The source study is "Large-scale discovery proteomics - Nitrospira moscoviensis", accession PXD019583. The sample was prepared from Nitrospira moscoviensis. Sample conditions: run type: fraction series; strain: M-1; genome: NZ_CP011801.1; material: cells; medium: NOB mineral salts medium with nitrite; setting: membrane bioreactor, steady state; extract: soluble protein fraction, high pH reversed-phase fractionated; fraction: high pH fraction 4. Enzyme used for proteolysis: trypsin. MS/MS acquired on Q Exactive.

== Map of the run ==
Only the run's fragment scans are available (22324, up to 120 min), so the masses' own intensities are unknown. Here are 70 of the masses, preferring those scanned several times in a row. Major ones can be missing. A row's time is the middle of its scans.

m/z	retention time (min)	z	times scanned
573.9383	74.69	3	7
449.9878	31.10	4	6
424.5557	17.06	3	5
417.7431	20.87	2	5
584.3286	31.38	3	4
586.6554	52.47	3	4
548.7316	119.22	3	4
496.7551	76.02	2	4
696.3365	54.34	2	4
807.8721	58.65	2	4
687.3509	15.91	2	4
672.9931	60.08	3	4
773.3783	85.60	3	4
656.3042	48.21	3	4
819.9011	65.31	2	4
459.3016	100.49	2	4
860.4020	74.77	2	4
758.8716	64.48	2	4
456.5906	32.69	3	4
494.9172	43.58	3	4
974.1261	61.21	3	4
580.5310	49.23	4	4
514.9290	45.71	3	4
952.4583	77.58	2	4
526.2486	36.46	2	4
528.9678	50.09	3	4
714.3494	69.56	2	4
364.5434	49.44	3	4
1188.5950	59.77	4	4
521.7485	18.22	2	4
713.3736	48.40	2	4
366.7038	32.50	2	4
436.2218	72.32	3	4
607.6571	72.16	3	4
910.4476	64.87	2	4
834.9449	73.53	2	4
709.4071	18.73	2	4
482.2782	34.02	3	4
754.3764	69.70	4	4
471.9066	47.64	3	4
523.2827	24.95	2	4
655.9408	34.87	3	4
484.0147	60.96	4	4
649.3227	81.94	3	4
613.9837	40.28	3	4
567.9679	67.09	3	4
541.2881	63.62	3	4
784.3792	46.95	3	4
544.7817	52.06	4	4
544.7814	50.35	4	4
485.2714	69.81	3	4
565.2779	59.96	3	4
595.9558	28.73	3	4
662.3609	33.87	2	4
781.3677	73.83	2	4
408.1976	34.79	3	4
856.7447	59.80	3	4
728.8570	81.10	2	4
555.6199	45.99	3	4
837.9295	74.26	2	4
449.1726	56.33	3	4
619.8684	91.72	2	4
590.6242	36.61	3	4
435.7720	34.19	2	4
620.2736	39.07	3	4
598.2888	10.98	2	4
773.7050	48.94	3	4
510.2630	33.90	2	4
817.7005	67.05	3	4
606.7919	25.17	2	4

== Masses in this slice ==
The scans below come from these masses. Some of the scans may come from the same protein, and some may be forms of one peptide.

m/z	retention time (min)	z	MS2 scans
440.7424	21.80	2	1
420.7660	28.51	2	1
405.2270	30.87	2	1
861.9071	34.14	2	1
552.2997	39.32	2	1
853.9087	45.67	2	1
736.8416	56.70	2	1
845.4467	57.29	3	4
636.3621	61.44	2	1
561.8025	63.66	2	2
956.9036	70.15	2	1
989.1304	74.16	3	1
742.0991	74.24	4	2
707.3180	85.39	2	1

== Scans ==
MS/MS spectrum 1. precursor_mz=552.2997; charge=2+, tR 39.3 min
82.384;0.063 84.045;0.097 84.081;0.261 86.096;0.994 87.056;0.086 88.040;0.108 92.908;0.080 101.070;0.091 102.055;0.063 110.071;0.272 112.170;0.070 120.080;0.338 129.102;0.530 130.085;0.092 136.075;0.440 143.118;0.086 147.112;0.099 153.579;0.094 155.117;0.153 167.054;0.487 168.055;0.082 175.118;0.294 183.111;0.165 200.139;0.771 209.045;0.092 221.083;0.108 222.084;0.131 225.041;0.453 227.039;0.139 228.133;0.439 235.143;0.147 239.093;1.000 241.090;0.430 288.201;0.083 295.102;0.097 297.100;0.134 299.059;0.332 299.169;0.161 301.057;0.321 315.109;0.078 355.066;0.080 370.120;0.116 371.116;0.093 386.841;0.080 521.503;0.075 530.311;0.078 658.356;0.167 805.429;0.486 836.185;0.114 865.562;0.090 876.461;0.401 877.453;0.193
Peptide: NLAFQQNIR, probability 0.99
Assignments: imm. L/I (86.096), a2 (200.139), y6 (805.429), b2 (228.133), y7 (876.461), imm. F (120.080), y1 (175.118), y5 (658.356), b3 (299.169), imm. Q-NH3 (84.045), imm. Q (101.070), a1 (87.056), y2 (288.201)

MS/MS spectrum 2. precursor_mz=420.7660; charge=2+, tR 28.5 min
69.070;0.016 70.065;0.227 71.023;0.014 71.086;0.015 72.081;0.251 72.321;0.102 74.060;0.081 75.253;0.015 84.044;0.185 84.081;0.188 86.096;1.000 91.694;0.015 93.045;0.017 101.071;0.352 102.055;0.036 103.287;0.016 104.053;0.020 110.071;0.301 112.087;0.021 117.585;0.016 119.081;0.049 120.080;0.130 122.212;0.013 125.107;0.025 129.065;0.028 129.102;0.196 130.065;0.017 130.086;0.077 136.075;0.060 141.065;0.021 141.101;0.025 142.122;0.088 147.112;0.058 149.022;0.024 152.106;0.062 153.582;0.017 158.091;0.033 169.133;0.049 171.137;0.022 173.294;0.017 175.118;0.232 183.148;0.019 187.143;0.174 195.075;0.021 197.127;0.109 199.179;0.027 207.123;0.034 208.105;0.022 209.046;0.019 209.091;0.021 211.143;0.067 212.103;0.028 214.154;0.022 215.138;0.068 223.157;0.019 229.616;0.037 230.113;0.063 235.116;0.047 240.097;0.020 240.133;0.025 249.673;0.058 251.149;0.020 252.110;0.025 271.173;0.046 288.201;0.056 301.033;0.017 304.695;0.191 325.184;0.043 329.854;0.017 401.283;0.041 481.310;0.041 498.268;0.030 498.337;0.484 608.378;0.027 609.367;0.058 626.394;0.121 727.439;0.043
Peptide: LTQPLIR, probability 0.50 or LTQPLLR, probability 0.50
Assignments for the leading candidate: imm. L/I (86.096), y4 (498.337), imm. Q (101.071), y1 (175.118), imm. P (70.065), imm. Q-NH3 (84.044), a2 (187.143), y5 (626.394), b2-H2O (197.127), imm. T (74.060), b2 (215.138), int PL (211.143), int TQ (230.113), y5-NH3 (609.367), y4^2 (249.673), y2 (288.201), y2-NH3 (271.173), y6 (727.439), b3-H2O (325.184), y4-NH3 (481.310), y3 (401.283), y1-NH3 (158.091), int TQ-H2O (212.103), imm. R-NH3 (112.087), int PL-CO (183.148)

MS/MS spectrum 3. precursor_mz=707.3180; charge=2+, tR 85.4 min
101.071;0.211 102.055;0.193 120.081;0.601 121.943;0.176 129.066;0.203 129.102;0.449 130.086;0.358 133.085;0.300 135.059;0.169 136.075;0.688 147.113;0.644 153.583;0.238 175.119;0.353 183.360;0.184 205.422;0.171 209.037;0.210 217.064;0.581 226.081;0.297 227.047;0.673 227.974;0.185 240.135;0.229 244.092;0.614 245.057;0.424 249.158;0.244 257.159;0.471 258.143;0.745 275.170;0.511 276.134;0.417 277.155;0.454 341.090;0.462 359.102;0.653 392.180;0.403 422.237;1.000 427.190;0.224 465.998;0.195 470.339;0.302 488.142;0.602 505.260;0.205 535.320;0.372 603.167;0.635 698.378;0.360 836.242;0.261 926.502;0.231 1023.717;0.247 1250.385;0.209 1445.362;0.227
Peptide: C(+39.99)TNEDLYLFQK, probability 0.75
Assignments: y3 (422.237), y2-NH3 (258.143), imm. Y (136.075), b2-H2O (227.047), b3 (359.102), y1 (147.113), b5 (603.167), int NE (244.092), b4 (488.142), imm. F (120.081), a2 (217.064), y2 (275.170), y2-H2O (257.159), b3-H2O (341.090), int LY (277.155), y1-H2O (129.102), b2 (245.057), int FQ (276.134), int DLY (392.180), y4 (535.320), y5 (698.378), y1-NH3 (130.086), int NE-H2O (226.081), int LY-CO (249.158), y7 (926.502), imm. Q (101.071), int DLYL (505.260), imm. E (102.055)

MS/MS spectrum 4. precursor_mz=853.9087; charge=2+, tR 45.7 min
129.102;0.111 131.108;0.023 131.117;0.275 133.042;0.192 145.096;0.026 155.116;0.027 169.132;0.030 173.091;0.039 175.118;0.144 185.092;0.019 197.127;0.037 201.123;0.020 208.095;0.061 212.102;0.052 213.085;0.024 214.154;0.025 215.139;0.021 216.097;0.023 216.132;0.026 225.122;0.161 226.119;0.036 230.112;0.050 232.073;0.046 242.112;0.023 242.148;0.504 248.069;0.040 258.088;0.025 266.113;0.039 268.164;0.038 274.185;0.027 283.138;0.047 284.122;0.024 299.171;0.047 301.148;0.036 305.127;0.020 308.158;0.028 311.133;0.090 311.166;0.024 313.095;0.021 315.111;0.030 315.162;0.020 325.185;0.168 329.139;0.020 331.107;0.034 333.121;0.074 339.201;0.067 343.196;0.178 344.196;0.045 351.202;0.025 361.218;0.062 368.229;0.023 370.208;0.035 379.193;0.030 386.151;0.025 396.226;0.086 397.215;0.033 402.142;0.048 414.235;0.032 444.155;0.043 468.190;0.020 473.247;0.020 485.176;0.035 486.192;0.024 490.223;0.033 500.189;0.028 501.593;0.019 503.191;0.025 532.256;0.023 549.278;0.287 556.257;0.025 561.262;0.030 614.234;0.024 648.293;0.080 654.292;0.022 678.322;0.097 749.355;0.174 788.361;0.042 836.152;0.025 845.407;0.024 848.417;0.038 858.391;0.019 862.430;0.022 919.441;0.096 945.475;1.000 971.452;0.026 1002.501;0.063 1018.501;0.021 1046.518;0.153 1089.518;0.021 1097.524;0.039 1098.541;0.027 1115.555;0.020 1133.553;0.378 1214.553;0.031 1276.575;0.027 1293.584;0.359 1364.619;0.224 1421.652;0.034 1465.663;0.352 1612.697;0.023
Peptide: LQTAC(+57.02)STPVAEGMSVR, probability 0.99
Assignments: y9 (945.475), b2 (242.148), y11 (1133.553), y12 (1293.584), y14 (1465.663), y5 (549.278), y13 (1364.619), imm. C(cam) (133.042), b3 (343.196), y7 (749.355), b3-H2O (325.185), b2-NH3 (225.122), y10 (1046.518), y1 (175.118), y6 (678.322), b4-H2O (396.226), int TAC(+57.02) (333.121), y3 (361.218), int QT-H2O (212.102), int QT (230.112), int QTA-H2O (283.138), int AC(+57.02) (232.073), y15-H2O^2 (788.361), int C(+57.02)S (248.069), int TA (173.091), y8 (848.417), int PVA (268.164), int PV (197.127), int QTA (301.148), b4 (414.235), int TAC(+57.02)-H2O (315.111), int PV-CO (169.132), y2 (274.185), int TA-CO (145.096), a2 (214.154), b5-H2O (556.257), y5-NH3 (532.256)

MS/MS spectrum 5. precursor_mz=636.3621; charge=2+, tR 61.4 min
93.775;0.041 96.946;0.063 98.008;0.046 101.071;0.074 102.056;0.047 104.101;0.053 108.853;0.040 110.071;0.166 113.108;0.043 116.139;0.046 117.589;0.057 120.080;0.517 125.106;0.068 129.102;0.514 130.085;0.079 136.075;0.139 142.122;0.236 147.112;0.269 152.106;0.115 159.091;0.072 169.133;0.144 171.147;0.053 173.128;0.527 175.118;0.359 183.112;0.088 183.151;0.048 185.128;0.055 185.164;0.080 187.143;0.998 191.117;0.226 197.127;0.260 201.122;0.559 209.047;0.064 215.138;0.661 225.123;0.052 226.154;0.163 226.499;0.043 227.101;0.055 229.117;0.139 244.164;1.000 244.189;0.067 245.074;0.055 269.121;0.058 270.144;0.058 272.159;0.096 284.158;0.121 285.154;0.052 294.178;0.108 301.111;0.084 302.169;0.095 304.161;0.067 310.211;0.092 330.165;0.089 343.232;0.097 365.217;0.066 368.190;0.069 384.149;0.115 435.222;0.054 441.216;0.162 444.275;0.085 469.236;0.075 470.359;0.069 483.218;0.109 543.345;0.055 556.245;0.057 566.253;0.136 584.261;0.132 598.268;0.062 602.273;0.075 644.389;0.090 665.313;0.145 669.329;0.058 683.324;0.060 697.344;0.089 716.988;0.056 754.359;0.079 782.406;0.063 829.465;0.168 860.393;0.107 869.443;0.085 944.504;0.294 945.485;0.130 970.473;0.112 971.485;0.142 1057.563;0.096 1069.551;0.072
Peptide: LTIDGQTVTVPK, probability 0.99
Assignments: y2 (244.164), a2 (187.143), b2 (215.138), y1-H2O (129.102), y9 (944.504), y1 (147.112), b2-H2O (197.127), y8 (829.465), y2-H2O (226.154), int TVT-H2O (284.158), y3 (343.232), y10 (1057.563), int TVT (302.169), b3-H2O (310.211), y6 (644.389), int TID (330.165), y4 (444.275), int DGQ (301.111), y1-NH3 (130.085), imm. Q (101.071), y5 (543.345)
Likely also present: SLVTSLLDHER [z=2] - y1 (175.118), b2 (201.122), y2 (304.161), y3 (441.216), y4 (556.245), y5 (669.329), y6 (782.406), y7 (869.443), y9 (1069.551)

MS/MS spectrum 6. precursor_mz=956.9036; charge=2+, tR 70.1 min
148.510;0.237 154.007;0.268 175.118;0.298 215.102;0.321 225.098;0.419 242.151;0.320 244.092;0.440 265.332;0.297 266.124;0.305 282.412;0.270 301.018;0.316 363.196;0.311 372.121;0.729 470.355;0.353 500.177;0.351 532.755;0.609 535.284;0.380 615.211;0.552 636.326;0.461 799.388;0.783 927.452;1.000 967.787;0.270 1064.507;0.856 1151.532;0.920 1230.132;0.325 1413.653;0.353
Peptide: C(+39.99)DLQDFSHQYTATTSR, probability 0.70
Assignments: y8 (927.452), y10 (1151.532), y9 (1064.507), y7 (799.388), b3 (372.121), y9^2 (532.755), b5 (615.211), y6 (636.326), int QD (244.092), int SH (225.098), y5 (535.284), b4 (500.177), y3 (363.196), int HQ (266.124), y1 (175.118)

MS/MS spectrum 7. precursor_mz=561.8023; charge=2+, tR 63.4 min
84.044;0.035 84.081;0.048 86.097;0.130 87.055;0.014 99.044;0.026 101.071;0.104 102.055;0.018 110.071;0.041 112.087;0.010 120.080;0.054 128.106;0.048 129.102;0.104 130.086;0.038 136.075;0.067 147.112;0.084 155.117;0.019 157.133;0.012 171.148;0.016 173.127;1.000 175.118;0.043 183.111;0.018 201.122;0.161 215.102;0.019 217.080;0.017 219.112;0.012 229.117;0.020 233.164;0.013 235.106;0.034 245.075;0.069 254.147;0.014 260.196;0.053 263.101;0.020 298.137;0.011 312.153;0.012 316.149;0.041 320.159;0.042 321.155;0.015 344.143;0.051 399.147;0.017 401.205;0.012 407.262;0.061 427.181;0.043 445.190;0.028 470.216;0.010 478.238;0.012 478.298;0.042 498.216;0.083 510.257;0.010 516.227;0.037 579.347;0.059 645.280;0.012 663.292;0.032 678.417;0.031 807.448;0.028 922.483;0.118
Peptide: TVDEVTAFLK, probability 0.99
Assignments: a2 (173.127), b2 (201.122), imm. L/I (86.097), y8 (922.483), y1-H2O (129.102), y1 (147.112), int DE (245.075), y3 (407.262), y5 (579.347), imm. F (120.080), y2 (260.196), int VDE (344.143), imm. K-NH3 (84.081), b4-H2O (427.181), y4 (478.298), int TAF (320.159), b3 (316.149), y1-NH3 (130.086), imm. E-H2O (84.044), y6 (678.417), y7 (807.448), b4 (445.190), int EV (229.117), int VD (215.102), imm. E (102.055), b2-H2O (183.111), int DE-CO (217.080), int AF (219.112), b3-H2O (298.137)

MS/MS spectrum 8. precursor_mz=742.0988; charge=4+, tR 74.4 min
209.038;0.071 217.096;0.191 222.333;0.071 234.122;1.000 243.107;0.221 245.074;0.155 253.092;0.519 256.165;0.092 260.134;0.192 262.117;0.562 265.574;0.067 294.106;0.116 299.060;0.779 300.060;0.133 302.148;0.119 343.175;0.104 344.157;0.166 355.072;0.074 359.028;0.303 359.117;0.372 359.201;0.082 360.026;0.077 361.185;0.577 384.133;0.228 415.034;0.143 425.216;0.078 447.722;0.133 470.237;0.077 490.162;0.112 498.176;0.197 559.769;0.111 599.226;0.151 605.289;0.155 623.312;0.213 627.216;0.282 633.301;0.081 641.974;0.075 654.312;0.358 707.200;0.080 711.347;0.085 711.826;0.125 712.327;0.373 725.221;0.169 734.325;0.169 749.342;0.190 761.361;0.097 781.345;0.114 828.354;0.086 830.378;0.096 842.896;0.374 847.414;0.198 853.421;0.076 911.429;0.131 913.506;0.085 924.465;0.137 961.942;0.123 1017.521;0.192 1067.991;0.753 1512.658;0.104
Peptide: NFVVGANQPDTHYVDANLDRDFSVDR as its M+1 isotope, probability 0.90
Assignments: a2 (234.122), y18^2 (1067.991), b3 (361.185), b2 (262.117), y14^2 (842.896), y18^3 (712.327), y11^2 (654.312), int NQ (243.107), y5 (623.312), b3-NH3 (344.157), y5-H2O (605.289), y7^2 (447.722), y15^2 (911.429), y12^2 (711.826), y16^2 (961.942), b21^3 (781.345), b3-H2O (343.175), y13^2 (761.361), b22^3 (830.378), int VVG (256.165)

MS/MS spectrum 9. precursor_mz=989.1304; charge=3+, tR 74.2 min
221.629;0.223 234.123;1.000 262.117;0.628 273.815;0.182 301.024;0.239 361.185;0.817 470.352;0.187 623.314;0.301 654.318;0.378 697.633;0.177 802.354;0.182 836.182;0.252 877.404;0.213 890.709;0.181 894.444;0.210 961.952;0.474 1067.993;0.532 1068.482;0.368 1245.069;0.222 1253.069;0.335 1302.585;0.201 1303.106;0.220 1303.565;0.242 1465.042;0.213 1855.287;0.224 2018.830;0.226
Peptide: NFVVGANQPDTHYVDANLDRDFSVDR as its M+1 isotope, probability 0.90
Assignments: a2 (234.123), b3 (361.185), b2 (262.117), y18^2 (1067.993), y16^2 (961.952), y11^2 (654.318), y22^2 (1253.069), y5 (623.314), b22^2 (1245.069), y7-NH3 (877.404), y7 (894.444), y23^2 (1302.585)

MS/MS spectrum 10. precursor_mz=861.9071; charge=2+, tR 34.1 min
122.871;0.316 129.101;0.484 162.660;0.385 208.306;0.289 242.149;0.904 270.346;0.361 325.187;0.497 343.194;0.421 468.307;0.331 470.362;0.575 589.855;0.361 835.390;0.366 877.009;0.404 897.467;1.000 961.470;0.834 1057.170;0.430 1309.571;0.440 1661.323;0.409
Against scan 4, the neutral mass is about 16.00 Da heavier. Shared peaks include scan 4's b2 and b3. Moved by the same mass: that scan's y9 to 961.470, y12 to 1309.571.
Peptide: LQTAC(+57.02)STPVAEGM(+15.99)SVR, probability 0.90
Assignments: b2 (242.149), y9 (961.470), b3-H2O (325.187), y12 (1309.571), b3 (343.194)

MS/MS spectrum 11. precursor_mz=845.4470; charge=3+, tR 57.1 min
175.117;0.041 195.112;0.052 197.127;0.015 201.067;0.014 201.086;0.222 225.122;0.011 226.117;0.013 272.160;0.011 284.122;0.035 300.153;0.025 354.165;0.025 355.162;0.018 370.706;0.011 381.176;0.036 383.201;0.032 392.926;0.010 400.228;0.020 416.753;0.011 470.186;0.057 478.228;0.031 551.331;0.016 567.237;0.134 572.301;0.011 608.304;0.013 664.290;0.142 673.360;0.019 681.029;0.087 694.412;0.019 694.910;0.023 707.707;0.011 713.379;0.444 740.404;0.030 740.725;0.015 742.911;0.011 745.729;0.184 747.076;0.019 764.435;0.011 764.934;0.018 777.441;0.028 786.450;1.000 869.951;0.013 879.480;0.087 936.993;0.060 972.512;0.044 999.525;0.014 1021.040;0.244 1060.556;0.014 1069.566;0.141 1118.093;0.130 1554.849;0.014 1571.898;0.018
Peptide: AEVPPPADADPSPLRPLAPAATPQR, probability 0.99
Assignments: y15^2 (786.450), y20^2 (1021.040), b2 (201.086), y22^3 (745.729), y21^2 (1069.566), int PPADAD (567.237), y22^2 (1118.093), y17^2 (879.480), y18^2 (936.993), int PADAD (470.186), int PP (195.112), y19^2 (972.512), y1 (175.117), int PPAD (381.176), int PAD (284.122), y3-NH3 (383.201), int PPPAD (478.228), y7 (740.404), y15-H2O^2 (777.441), b3 (300.153), y13^2+i (694.910), y3 (400.228), y13^2 (694.412), int PADA (355.162), y15 (1571.898), int PSPLR (551.331), int VP (197.127), y21-H2O^2 (1060.556), y15-NH3 (1554.849), int PQ (226.117), y7^2 (370.706), a3 (272.160)

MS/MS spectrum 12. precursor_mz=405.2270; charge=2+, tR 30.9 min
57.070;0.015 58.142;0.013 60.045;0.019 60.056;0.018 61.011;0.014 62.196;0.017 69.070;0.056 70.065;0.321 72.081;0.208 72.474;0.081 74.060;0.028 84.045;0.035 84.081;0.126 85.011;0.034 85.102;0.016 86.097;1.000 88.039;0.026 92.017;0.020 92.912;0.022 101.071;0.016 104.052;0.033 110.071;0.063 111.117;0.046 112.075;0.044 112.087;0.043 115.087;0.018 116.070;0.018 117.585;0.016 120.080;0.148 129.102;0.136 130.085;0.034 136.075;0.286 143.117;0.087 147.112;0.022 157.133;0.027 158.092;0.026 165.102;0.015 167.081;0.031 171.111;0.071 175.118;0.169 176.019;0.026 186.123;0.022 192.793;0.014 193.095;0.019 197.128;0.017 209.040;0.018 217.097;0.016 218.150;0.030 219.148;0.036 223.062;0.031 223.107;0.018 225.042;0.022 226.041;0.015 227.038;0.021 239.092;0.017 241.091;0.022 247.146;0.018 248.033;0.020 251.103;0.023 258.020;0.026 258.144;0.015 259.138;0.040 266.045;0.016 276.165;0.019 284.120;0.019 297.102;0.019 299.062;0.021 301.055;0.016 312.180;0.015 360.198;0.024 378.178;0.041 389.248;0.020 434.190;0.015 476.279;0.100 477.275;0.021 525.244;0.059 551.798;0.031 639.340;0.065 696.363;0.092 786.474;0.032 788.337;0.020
Peptide: LGYSITR, probability 0.99
Assignments: imm. L/I (86.097), imm. Y (136.075), y1 (175.118), y4 (476.279), y6 (696.363), a2 (143.117), b2 (171.111), y5 (639.340), imm. R-NH3 (112.087), y2-NH3 (259.138), imm. T (74.060), y1-NH3 (158.092), int YS (251.103), y3 (389.248), imm. S (60.045), y2 (276.165), int YS-CO (223.107)

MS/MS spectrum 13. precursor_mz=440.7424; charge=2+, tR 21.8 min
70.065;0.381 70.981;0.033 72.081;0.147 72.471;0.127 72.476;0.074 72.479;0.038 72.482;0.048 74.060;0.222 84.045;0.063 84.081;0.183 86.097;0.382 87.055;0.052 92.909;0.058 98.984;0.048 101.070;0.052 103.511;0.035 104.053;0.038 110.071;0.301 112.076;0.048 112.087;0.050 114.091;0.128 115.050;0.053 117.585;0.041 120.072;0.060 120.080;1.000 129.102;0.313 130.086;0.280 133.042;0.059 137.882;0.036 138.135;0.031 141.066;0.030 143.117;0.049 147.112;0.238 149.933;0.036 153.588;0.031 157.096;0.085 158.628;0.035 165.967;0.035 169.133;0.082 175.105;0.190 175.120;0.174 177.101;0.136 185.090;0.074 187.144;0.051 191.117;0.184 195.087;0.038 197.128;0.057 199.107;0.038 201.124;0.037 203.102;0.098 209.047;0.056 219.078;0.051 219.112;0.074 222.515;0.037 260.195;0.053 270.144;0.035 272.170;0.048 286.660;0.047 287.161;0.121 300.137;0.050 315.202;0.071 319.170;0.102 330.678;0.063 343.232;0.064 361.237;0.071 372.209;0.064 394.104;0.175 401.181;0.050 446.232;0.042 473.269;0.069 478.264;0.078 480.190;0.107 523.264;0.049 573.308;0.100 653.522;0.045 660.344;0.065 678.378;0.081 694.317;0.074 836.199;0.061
Peptide: TTTVSMIK, probability 0.95
Assignments: imm. L/I (86.097), y1-H2O (129.102), y1-NH3 (130.086), y1 (147.112), a1 (74.060), a2 (175.105), imm. K-NH3 (84.081), imm. V (72.081), b2 (203.102), y6 (678.378), y4 (478.264), b2-H2O (185.090), y2 (260.195), imm. M (104.053)

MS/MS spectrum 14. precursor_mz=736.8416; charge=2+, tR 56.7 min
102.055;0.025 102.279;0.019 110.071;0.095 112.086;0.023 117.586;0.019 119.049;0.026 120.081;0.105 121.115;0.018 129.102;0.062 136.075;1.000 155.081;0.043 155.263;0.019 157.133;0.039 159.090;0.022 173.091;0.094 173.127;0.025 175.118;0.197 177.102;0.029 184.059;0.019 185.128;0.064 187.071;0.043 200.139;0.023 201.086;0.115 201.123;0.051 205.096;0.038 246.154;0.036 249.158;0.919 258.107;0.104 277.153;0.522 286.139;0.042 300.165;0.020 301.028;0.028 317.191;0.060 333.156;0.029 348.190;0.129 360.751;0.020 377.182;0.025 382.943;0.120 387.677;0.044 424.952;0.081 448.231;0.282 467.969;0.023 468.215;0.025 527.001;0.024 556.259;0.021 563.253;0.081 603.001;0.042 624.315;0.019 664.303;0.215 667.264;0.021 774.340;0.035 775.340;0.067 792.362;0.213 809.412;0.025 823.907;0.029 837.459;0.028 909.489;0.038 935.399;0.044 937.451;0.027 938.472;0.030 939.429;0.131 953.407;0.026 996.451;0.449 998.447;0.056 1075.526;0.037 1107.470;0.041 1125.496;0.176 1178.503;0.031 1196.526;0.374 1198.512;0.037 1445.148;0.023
Peptide: YLAEGFQTDMAAR, probability 0.99
Assignments: imm. Y (136.075), a2 (249.158), b2 (277.153), y9 (996.451), y11 (1196.526), y4 (448.231), y6 (664.303), y7 (792.362), y1 (175.118), y10 (1125.496), y8 (939.429), b3 (348.190), int AE (201.086), imm. F (120.081), int AEG (258.107), int AE-CO (173.091), y5 (563.253), y7-NH3 (775.340), int LA (185.128), y3 (317.191), y7-H2O^2 (387.677), int EG (187.071), int LA-CO (157.133), int GF (205.096), y2 (246.154), int GF-CO (177.102), int GFQ (333.156), imm. E (102.055), int FQT (377.182), imm. R-NH3 (112.086), y3-NH3 (300.165)

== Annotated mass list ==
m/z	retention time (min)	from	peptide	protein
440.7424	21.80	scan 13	TTTVSMIK	nuoG
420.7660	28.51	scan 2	LTQPLIR (I or L uncertain)	nuoG
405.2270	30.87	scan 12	LGYSITR	YcfA family protein (A0A0K2GGJ1)
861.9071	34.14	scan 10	LQTAC(+57.02)STPVAEGM(+15.99)SVR	nuoG
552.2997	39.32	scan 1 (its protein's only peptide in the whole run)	NLAFQQNIR	DUF5615 domain-containing protein (A0A0K2GA65) (rests on one peptide)
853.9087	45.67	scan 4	LQTAC(+57.02)STPVAEGMSVR	nuoG
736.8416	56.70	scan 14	YLAEGFQTDMAAR	nuoG
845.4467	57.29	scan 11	AEVPPPADADPSPLRPLAPAATPQR	proS
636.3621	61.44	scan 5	LTIDGQTVTVPK	nuoG
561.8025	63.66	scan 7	TVDEVTAFLK	proS
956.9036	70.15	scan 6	C(+39.99)DLQDFSHQYTATTSR (uncertain)	nuoG, if the peptide is right
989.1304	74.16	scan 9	NFVVGANQPDTHYVDANLDRDFSVDR as its M+1 isotope	proS
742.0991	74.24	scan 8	NFVVGANQPDTHYVDANLDRDFSVDR as its M+1 isotope	proS
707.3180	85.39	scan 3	C(+39.99)TNEDLYLFQK (uncertain)	nuoG, if the peptide is right

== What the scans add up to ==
- Scans 2, 4, 5, 10, 13 and 14: 5 peptides of NADH-quinone oxidoreductase (nuoG, A0A0K2G7Z6). These scans cover residues 9-20, 63-78, 278-284, 751-763 and 878-885 of its 887 residues. Scans 3 and 6 may belong here too.
- Scans 7, 8, 9 and 11: 3 peptides of Proline--tRNA ligase (proS, A0A0K2GAC6). These scans cover residues 236-260, 262-271 and 353-378 of its 567 residues.